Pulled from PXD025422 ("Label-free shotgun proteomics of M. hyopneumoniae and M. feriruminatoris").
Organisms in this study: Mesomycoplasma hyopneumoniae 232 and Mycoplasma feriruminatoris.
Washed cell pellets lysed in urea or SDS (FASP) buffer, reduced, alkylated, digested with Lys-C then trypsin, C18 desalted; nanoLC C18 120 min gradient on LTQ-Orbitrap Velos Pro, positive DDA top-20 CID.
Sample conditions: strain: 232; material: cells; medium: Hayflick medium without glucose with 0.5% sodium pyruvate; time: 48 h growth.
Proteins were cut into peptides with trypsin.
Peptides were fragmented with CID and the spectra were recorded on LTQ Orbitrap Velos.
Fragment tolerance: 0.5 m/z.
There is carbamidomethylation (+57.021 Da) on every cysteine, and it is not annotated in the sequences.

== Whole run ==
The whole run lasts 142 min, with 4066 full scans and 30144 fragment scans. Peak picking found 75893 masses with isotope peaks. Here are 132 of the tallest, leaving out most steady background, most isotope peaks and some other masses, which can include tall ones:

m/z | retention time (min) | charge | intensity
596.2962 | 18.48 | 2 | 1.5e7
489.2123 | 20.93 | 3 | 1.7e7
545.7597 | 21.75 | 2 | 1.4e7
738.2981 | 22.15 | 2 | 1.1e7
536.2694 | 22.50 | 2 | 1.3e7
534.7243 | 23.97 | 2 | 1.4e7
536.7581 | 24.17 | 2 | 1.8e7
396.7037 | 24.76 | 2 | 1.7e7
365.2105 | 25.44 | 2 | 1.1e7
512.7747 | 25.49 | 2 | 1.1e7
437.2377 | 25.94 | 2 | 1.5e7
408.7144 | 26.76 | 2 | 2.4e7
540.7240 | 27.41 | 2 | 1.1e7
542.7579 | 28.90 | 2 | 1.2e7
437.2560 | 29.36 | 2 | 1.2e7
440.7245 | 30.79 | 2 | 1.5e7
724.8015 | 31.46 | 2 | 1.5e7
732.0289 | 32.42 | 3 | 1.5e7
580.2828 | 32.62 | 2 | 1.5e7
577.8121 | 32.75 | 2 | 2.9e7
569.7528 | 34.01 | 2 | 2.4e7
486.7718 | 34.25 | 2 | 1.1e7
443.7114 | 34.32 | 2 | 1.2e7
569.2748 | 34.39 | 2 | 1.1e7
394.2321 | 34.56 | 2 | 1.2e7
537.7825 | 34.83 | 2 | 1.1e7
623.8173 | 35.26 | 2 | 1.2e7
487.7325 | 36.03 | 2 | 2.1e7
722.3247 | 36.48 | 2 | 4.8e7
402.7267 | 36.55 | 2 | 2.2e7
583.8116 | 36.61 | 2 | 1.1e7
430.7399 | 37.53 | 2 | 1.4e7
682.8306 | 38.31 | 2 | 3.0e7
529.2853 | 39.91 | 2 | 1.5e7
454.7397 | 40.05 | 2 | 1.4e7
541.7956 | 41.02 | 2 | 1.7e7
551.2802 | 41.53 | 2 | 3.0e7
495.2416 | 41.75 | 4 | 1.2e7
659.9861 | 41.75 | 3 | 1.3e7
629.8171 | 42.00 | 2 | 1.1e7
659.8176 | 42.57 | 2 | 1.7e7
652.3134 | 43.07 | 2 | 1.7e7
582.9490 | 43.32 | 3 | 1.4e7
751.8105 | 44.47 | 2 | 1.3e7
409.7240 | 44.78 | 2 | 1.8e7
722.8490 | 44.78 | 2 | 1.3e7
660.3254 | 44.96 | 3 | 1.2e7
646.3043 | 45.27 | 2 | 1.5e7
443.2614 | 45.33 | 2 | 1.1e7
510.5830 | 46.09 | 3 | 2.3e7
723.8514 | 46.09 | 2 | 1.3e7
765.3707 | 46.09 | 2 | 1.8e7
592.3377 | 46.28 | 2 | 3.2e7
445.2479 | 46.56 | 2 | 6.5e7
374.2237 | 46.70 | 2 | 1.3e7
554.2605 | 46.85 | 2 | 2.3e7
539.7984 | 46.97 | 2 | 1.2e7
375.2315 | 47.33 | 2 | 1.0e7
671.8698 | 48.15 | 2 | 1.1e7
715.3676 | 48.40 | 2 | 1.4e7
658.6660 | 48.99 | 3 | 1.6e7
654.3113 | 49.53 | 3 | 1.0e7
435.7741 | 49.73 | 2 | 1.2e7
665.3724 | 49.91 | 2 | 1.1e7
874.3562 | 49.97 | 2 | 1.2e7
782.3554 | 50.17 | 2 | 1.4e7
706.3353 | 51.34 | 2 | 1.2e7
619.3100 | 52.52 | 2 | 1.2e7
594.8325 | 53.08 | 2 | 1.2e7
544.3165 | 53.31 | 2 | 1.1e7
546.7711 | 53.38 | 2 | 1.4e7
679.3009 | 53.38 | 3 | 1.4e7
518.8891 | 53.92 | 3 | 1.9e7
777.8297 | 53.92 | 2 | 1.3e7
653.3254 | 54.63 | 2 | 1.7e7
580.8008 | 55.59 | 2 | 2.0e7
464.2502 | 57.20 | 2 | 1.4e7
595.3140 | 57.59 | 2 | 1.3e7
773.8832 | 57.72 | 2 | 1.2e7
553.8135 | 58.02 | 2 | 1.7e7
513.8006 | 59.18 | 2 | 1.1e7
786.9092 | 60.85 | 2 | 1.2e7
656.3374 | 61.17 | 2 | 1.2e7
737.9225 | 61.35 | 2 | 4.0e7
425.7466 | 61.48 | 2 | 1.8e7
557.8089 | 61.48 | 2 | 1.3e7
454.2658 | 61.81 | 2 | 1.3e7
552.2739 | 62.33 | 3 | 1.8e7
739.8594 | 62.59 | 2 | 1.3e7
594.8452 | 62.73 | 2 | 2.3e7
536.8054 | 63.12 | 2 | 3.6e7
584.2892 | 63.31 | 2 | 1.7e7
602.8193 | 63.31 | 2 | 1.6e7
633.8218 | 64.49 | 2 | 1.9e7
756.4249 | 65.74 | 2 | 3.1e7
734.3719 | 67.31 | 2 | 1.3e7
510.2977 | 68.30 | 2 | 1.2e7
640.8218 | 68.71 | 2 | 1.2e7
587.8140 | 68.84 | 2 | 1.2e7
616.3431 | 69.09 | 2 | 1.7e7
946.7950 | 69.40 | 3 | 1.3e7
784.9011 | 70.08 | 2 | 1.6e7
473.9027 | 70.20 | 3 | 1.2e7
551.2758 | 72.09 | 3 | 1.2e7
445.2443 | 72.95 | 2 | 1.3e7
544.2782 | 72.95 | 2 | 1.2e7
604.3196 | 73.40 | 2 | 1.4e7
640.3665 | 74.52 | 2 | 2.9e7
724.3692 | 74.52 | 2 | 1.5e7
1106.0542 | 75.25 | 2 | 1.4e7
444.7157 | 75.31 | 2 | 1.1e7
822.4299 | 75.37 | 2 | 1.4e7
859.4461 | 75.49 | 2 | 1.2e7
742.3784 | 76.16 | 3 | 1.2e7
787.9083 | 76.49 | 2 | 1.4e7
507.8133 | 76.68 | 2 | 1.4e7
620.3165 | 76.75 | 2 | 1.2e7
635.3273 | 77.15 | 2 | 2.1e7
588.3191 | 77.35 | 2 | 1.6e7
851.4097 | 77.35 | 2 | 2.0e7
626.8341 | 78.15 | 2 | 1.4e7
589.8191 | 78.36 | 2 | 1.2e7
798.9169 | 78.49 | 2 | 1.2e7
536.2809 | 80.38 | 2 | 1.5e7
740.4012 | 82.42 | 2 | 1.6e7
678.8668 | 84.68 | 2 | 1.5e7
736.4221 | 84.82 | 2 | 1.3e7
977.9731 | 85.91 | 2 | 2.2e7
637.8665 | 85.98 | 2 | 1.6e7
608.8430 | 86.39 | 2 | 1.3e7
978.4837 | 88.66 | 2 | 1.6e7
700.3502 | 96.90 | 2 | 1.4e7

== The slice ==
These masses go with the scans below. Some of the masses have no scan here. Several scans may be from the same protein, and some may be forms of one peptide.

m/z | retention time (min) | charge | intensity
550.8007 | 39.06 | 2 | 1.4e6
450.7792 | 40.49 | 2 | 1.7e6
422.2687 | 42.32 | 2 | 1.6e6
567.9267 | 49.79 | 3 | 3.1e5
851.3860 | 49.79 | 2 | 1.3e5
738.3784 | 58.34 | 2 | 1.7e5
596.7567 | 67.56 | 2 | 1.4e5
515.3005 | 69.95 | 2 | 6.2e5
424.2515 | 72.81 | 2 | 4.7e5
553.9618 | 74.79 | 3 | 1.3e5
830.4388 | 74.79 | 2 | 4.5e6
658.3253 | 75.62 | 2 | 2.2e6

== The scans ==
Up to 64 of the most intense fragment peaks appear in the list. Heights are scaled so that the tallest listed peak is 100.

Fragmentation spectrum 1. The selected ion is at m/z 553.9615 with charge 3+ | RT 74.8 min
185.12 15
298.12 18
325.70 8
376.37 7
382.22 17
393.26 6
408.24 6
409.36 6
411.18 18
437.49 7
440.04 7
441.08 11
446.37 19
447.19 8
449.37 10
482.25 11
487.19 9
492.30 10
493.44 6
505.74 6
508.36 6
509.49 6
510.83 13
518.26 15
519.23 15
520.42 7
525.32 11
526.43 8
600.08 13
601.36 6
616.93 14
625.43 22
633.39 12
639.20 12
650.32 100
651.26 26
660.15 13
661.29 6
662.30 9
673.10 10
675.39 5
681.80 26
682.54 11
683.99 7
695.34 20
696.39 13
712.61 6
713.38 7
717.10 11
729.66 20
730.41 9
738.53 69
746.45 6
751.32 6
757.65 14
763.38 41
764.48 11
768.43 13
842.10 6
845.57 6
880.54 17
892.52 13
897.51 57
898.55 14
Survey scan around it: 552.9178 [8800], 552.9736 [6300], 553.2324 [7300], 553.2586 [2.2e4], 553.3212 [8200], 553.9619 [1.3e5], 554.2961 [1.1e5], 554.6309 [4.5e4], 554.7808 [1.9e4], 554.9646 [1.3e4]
Peak annotations: 185.12 [b_2], 298.12 [b_3], 325.70 [y_5^2], 382.22 [y_6^2], 393.26 [b_4-H2O], 408.24 [y_3], 449.37 [b_8^2], 505.74 [b_9^2], 508.36 [b_5-NH3], 518.26 [y_4-H2O], 525.32 [b_5], 625.43 [y_10^2], 650.32 [y_5], 651.26 [y_5 M+1], 681.80 [y_11^2], 683.99 [b_12^2], 738.53 [y_12^2], 746.45 [y_6-NH3], 757.65 [b_13^2], 763.38 [y_6], 764.48 [y_6 M+1], 768.43 [b_7], 892.52 [y_7], 897.51 [b_8], 898.55 [b_8 M+1]
Shortlist:
  ALLLNNEEINQNFK: 99%
Protein: ATPase dynein-related AAA domain-containing protein (mhp696, Q5ZZL2, Mesomycoplasma hyopneumoniae)

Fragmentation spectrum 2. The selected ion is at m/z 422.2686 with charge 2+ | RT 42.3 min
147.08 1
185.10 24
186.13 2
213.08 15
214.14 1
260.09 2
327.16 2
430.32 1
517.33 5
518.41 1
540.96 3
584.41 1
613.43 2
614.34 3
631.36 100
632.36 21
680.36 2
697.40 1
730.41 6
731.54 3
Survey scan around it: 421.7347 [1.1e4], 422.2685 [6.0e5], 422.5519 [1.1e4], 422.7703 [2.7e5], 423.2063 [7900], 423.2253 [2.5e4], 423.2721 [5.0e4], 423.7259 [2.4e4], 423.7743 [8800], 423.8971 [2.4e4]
Peak annotations: 147.08 [y_1], 185.10 [a_2], 213.08 [b_2], 327.16 [b_3], 517.33 [y_5], 518.41 [y_5 M+1], 614.34 [y_6-NH3], 631.36 [y_6], 632.36 [y_6 M+1], 680.36 [b_7-NH3], 697.40 [b_7], 730.41 [y_7], 731.54 [y_7 M+1]
Shortlist:
  LVNSGIIK: 99%
Protein: ATPase dynein-related AAA domain-containing protein (mhp696, Q5ZZL2, Mesomycoplasma hyopneumoniae)

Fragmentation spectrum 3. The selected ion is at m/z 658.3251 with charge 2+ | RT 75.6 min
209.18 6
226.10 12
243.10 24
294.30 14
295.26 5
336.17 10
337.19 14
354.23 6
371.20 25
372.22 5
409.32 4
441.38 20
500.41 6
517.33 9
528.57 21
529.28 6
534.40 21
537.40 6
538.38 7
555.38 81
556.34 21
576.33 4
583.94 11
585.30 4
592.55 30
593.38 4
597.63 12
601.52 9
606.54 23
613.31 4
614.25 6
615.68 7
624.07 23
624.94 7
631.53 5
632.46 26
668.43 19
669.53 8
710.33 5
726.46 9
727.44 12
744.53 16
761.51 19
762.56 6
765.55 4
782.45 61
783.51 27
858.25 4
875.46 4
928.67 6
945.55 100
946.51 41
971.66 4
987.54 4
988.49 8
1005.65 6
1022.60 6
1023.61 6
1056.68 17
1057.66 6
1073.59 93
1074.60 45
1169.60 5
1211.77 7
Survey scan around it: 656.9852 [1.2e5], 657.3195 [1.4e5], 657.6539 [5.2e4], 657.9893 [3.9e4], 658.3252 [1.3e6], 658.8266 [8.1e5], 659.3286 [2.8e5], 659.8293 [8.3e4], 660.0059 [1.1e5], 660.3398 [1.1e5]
Peak annotations: 226.10 [b_2-NH3], 243.10 [b_2], 294.30 [y_2], 354.23 [b_3-NH3], 371.20 [b_3], 372.22 [b_3 M+1], 441.38 [y_3], 517.33 [b_4-NH3], 534.40 [b_4], 538.38 [y_4-NH3], 555.38 [y_4], 556.34 [y_4 M+1], 601.52 [y_9^2], 668.43 [y_5], 669.53 [y_5 M+1], 761.51 [b_6], 762.56 [b_6 M+1], 765.55 [y_6-NH3], 782.45 [y_6], 783.51 [y_6 M+1], 875.46 [b_7], 945.55 [y_7], 946.51 [y_7 M+1], 1022.60 [b_8], 1073.59 [y_8], 1074.60 [y_8 M+1], 1169.60 [b_9]
Shortlist:
  NQQYNINFFK: 99%
Protein: ATPase dynein-related AAA domain-containing protein (mhp696, Q5ZZL2, Mesomycoplasma hyopneumoniae)

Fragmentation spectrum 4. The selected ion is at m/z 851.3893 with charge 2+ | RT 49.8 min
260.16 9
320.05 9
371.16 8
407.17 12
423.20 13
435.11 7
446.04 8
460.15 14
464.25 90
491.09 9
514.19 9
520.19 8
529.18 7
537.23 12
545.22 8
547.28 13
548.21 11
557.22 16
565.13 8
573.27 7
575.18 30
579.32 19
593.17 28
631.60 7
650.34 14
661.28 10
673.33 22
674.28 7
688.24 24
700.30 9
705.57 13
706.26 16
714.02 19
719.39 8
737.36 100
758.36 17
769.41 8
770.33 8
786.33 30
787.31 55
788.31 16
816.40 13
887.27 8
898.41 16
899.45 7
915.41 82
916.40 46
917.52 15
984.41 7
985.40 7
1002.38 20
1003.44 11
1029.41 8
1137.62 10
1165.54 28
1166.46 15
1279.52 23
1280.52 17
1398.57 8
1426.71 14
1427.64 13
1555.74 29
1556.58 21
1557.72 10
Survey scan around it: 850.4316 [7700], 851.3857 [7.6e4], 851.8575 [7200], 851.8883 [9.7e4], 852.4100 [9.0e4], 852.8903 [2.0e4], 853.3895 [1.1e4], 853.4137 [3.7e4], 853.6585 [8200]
Peak annotations: 423.20 [y_3], 520.19 [y_4-NH3], 537.23 [y_4], 545.22 [b_4], 579.32 [y_9^2], 673.33 [b_5], 674.28 [b_5 M+1], 700.30 [y_5], 714.02 [b_11^2], 758.36 [a_6], 770.33 [y_6-NH3], 786.33 [b_6], 787.31 [y_6], 788.31 [y_6 M+1], 898.41 [b_7-NH3 or y_7-H2O], 915.41 [b_7], 916.40 [y_7], 917.52 [y_7 M+1], 984.41 [b_8-H2O], 1002.38 [b_8], 1003.44 [b_8 M+1], 1029.41 [y_8], 1165.54 [b_9], 1166.46 [b_9 M+1], 1279.52 [b_10], 1280.52 [b_10 M+1], 1398.57 [a_11], 1426.71 [b_11], 1427.64 [b_11 M+1], 1555.74 [b_12], 1556.58 [b_12 M+1]
Shortlist:
  RCNNQLESYNFEK: 99%
Protein: ATPase dynein-related AAA domain-containing protein (mhp696, Q5ZZL2, Mesomycoplasma hyopneumoniae)

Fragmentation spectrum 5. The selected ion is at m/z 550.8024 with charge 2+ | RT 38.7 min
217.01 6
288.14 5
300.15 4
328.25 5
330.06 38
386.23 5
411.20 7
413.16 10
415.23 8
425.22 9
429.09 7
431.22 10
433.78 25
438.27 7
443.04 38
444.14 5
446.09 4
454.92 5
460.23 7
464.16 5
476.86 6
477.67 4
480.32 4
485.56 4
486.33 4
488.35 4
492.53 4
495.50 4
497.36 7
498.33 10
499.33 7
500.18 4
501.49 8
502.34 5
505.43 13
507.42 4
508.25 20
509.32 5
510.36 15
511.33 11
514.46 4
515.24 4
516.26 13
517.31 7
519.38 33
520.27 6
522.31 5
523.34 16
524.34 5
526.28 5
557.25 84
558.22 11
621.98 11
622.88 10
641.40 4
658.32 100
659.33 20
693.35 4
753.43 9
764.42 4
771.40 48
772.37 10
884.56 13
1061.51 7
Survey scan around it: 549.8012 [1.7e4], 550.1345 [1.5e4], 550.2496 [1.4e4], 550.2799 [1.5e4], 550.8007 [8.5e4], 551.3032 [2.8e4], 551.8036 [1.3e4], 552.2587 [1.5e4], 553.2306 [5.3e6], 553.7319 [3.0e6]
Peak annotations: 217.01 [b_2], 330.06 [b_3], 415.23 [a_4], 425.22 [b_4-H2O], 433.78 [y_8-H2O^2], 443.04 [y_8^2 or b_4], 460.23 [y_4], 516.26 [a_5], 526.28 [b_5-H2O], 557.25 [y_5], 558.22 [y_5 M+1], 641.40 [b_6], 658.32 [y_6], 659.33 [y_6 M+1], 753.43 [y_7-H2O], 771.40 [y_7], 772.37 [y_7 M+1], 884.56 [y_8]
Shortlist:
  TDILTPGQQK: 99%
Protein: ATPase dynein-related AAA domain-containing protein (mhp696, Q5ZZL2, Mesomycoplasma hyopneumoniae)

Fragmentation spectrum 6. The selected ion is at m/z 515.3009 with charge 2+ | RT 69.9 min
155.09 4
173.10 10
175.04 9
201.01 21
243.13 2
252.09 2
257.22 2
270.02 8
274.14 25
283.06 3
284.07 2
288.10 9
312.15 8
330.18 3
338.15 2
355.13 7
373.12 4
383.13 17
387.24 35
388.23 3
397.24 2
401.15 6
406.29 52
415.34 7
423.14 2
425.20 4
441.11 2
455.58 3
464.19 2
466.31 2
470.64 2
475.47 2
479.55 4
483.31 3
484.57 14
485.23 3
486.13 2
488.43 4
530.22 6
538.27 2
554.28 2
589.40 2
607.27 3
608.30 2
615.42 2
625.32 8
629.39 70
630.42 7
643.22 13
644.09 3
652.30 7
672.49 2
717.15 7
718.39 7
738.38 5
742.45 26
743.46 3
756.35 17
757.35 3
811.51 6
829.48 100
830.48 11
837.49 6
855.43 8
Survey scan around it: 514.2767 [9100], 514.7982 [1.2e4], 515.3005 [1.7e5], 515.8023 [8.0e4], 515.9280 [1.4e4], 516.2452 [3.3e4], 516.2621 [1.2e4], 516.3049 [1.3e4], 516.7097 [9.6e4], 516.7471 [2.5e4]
Peak annotations: 173.10 [a_2], 175.04 [y_1], 201.01 [b_2], 270.02 [b_3-H2O], 274.14 [y_2], 288.10 [b_3], 373.12 [a_4], 383.13 [b_4-H2O], 387.24 [y_3], 388.23 [y_3 M+1], 401.15 [b_4], 406.29 [y_7-H2O^2], 483.31 [y_4-NH3], 530.22 [b_5], 625.32 [b_6-H2O], 629.39 [y_5], 630.42 [y_5 M+1], 643.22 [b_6], 644.09 [b_6 M+1], 738.38 [b_7-H2O], 742.45 [y_6], 743.46 [y_6 M+1], 756.35 [b_7], 757.35 [b_7 M+1], 811.51 [y_7-H2O], 829.48 [y_7], 830.48 [y_7 M+1], 837.49 [b_8-H2O], 855.43 [b_8]
Shortlist:
  AESLEILVR: 99%
Protein: ATPase dynein-related AAA domain-containing protein (mhp696, Q5ZZL2, Mesomycoplasma hyopneumoniae)

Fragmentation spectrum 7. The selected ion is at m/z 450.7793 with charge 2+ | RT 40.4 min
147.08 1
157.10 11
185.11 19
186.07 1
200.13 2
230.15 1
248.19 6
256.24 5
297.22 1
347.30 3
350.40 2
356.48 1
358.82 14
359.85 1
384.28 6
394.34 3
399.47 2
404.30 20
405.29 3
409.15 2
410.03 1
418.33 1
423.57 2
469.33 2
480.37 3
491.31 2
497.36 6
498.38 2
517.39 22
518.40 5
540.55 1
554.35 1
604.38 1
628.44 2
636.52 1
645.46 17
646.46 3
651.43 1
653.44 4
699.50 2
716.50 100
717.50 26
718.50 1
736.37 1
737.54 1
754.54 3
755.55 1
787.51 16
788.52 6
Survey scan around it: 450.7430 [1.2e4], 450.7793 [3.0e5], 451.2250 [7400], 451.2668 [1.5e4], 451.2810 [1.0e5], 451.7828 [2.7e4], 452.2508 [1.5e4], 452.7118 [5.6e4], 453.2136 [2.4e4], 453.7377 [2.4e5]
Peak annotations: 157.10 [a_2], 185.11 [b_2], 248.19 [y_2], 256.24 [b_3], 347.30 [y_3], 358.82 [y_7^2], 384.28 [b_4], 394.34 [y_8^2], 404.30 [y_4], 405.29 [y_4 M+1], 480.37 [b_5-NH3], 497.36 [b_5], 498.38 [b_5 M+1], 517.39 [y_5], 518.40 [y_5 M+1], 628.44 [y_6-NH3], 645.46 [y_6], 646.46 [y_6 M+1], 653.44 [b_7], 699.50 [y_7-NH3], 716.50 [y_7], 717.50 [y_7 M+1], 754.54 [b_8], 755.55 [b_8 M+1], 787.51 [y_8], 788.52 [y_8 M+1]
Shortlist:
  LAAQLGVTK: 99%
Protein: ATPase dynein-related AAA domain-containing protein (mhp696, Q5ZZL2, Mesomycoplasma hyopneumoniae)

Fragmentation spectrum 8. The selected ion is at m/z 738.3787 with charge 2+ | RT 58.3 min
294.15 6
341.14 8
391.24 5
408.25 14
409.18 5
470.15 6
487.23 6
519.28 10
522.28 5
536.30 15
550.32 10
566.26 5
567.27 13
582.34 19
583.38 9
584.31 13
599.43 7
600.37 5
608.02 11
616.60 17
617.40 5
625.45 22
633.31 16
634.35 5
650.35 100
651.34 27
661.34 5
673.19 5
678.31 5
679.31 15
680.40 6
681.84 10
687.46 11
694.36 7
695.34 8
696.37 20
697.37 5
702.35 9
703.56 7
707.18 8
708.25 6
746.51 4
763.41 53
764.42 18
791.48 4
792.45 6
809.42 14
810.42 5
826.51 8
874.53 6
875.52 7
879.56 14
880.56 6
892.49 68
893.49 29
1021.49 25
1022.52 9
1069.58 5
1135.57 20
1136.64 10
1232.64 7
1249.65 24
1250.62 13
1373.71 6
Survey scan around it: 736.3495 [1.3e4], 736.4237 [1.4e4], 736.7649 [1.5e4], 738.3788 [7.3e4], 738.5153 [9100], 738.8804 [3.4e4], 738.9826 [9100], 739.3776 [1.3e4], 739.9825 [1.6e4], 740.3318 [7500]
Compared with scan 1, the neutral mass is about 184.12 Da lighter. The peaks in common include scan 1's y_3, y_5, y_6, y_7, y_10^2 and y_11^2. Moved by the same mass: scan 1's b_5 to 341.14 (b_3 here), b_7 to 584.31 (b_5 here).
Peak annotations: 294.15 [y_2], 341.14 [b_3], 391.24 [y_3-NH3], 408.25 [y_3], 409.18 [y_3 M+1], 519.28 [y_4-NH3], 536.30 [y_4], 566.26 [b_5-H2O], 567.27 [b_5-NH3], 584.31 [b_5], 625.45 [y_10^2], 633.31 [y_5-NH3], 634.35 [y_5-NH3 M+1], 650.35 [y_5], 651.34 [y_5 M+1], 681.84 [y_11^2], 695.34 [b_6-H2O], 696.37 [b_6-NH3], 697.37 [b_6-NH3 M+1], 763.41 [y_6], 764.42 [y_6 M+1], 809.42 [b_7-NH3], 810.42 [b_7-NH3 M+1], 826.51 [b_7], 874.53 [y_7-H2O], 875.52 [y_7-NH3], 892.49 [y_7], 893.49 [y_7 M+1], 1021.49 [y_8], 1022.52 [y_8 M+1], 1135.57 [y_9], 1136.64 [y_9 M+1], 1232.64 [y_10-NH3], 1249.65 [y_10], 1250.62 [y_10 M+1]
Shortlist:
  LLNNEEINQNFK: 99%
Protein: ATPase dynein-related AAA domain-containing protein (mhp696, Q5ZZL2, Mesomycoplasma hyopneumoniae)

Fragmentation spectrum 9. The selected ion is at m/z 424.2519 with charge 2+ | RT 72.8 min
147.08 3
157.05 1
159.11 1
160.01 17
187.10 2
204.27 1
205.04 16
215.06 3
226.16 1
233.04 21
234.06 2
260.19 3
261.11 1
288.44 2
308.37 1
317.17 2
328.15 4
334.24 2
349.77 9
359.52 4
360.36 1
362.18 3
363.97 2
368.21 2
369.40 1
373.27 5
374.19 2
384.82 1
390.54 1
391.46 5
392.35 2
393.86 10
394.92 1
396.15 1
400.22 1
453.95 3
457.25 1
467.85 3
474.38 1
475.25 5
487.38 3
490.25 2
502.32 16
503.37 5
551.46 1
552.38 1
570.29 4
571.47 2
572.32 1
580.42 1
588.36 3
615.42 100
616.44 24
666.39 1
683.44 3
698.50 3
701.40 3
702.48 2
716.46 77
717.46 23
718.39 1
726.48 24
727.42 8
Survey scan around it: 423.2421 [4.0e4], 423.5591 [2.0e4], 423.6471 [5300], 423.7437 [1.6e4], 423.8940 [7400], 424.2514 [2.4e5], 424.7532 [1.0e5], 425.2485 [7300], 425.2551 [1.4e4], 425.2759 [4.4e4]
Peak annotations: 147.08 [y_1], 205.04 [a_2], 215.06 [b_2-H2O], 233.04 [b_2], 260.19 [y_2], 328.15 [b_3-H2O], 349.77 [y_6-H2O^2], 373.27 [y_3], 475.25 [b_4], 502.32 [y_4], 503.37 [y_4 M+1], 570.29 [b_5-H2O], 571.47 [b_5-H2O M+1], 588.36 [b_5], 615.42 [y_5], 616.44 [y_5 M+1], 683.44 [b_6-H2O], 698.50 [y_6-H2O], 701.40 [b_6], 702.48 [b_6 M+1], 716.46 [y_6], 717.46 [y_6 M+1]
Shortlist:
  MTLELLK: 99%
Protein: ATPase dynein-related AAA domain-containing protein (mhp696, Q5ZZL2, Mesomycoplasma hyopneumoniae)

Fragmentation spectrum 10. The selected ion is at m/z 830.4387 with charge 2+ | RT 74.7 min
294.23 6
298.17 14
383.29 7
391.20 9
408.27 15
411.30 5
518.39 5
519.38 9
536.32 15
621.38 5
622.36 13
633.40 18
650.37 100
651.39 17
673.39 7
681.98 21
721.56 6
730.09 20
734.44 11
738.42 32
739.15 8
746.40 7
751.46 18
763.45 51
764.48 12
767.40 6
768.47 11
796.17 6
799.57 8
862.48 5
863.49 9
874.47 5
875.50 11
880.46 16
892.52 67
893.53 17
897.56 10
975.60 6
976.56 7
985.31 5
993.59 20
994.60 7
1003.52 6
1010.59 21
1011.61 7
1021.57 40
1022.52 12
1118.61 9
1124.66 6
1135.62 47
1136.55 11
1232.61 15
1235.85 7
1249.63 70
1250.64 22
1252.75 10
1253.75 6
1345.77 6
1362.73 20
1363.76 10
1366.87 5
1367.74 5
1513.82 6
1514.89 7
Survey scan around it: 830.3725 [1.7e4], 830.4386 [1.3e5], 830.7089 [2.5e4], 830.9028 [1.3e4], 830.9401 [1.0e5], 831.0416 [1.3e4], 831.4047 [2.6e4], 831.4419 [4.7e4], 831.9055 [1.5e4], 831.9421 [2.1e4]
The same neutral mass as scan 1, in a different charge state and at about the same time. Recurring here: scan 1's b_7, b_8, y_3, y_5, y_6, y_7, y_11^2 and y_12^2.
Peak annotations: 294.23 [y_2], 298.17 [b_3], 383.29 [a_4], 391.20 [y_3-NH3], 408.27 [y_3], 411.30 [b_4], 518.39 [y_4-H2O], 519.38 [y_4-NH3], 536.32 [y_4], 621.38 [b_6-H2O], 622.36 [b_6-NH3], 633.40 [y_5-NH3], 650.37 [y_5], 651.39 [y_5 M+1], 681.98 [y_11^2], 738.42 [y_12^2], 746.40 [y_6-NH3], 751.46 [b_7-NH3], 763.45 [y_6], 764.48 [y_6 M+1], 768.47 [b_7], 874.47 [y_7-H2O], 875.50 [y_7-NH3], 880.46 [b_8-NH3], 892.52 [y_7], 893.53 [y_7 M+1], 897.56 [b_8], 993.59 [b_9-NH3], 994.60 [b_9-NH3 M+1], 1003.52 [y_8-H2O], 1010.59 [b_9], 1011.61 [b_9 M+1], 1021.57 [y_8], 1022.52 [y_8 M+1], 1118.61 [y_9-NH3], 1124.66 [b_10], 1135.62 [y_9], 1136.55 [y_9 M+1], 1232.61 [y_10-NH3], 1249.63 [y_10], 1250.64 [y_10 M+1], 1252.75 [b_11], 1253.75 [b_11 M+1], 1345.77 [y_11-NH3], 1362.73 [y_11], 1363.76 [y_11 M+1], 1366.87 [b_12], 1367.74 [b_12 M+1], 1513.82 [b_13], 1514.89 [b_13 M+1]
Shortlist:
  ALLLNNEEINQNFK: 99%
Protein: ATPase dynein-related AAA domain-containing protein (mhp696, Q5ZZL2, Mesomycoplasma hyopneumoniae)

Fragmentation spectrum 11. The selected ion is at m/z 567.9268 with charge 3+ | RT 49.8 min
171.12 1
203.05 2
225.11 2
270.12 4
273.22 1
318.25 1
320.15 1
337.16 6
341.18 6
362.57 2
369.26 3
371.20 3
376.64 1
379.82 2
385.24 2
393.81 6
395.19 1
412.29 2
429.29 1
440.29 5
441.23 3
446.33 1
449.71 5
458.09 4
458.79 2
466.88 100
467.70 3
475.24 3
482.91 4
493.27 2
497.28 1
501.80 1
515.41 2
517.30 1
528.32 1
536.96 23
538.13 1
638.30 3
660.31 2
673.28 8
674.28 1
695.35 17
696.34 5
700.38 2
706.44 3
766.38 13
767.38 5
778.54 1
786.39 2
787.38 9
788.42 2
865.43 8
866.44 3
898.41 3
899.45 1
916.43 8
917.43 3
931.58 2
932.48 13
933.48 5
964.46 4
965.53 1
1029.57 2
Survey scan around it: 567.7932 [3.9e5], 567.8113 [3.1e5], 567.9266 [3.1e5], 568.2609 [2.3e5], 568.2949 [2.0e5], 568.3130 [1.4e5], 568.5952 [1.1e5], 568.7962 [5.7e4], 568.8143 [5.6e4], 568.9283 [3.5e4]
The same neutral mass as scan 4, in a different charge state and at about the same time. Recurring here: that scan's b_5, b_6, y_4, y_5, y_6 and y_7.
Peak annotations: 337.16 [b_5^2], 393.81 [b_6^2], 536.96 [y_4], 538.13 [y_4 M+1], 673.28 [b_5], 674.28 [b_5 M+1], 700.38 [y_5], 786.39 [b_6], 787.38 [y_6], 788.42 [y_6 M+1], 916.43 [y_7], 917.43 [y_7 M+1]
Shortlist:
  RCNNQLESYNFEK: 99%
Protein: ATPase dynein-related AAA domain-containing protein (mhp696, Q5ZZL2, Mesomycoplasma hyopneumoniae)

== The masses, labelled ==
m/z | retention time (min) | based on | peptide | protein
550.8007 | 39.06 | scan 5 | TDILTPGQQK | mhp696
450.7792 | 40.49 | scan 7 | LAAQLGVTK | mhp696
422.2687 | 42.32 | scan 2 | LVNSGIIK | mhp696
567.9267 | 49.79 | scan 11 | RCNNQLESYNFEK | mhp696
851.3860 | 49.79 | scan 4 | RCNNQLESYNFEK | mhp696
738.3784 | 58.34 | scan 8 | LLNNEEINQNFK | mhp696
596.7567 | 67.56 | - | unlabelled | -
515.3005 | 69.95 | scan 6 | AESLEILVR | mhp696
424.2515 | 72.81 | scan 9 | MTLELLK | mhp696
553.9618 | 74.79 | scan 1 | ALLLNNEEINQNFK | mhp696
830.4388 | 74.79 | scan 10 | ALLLNNEEINQNFK | mhp696
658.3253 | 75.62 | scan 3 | NQQYNINFFK | mhp696

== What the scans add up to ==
- Scans 1, 2, 3, 4, 5, 6, 7, 8, 9, 10 and 11: 9 peptides of ATPase dynein-related AAA domain-containing protein (mhp696, Q5ZZL2, Mesomycoplasma hyopneumoniae). These scans cover residues 21-43, 67-85, 92-99, 125-131, 191-200 and 217-229 of its 867 residues.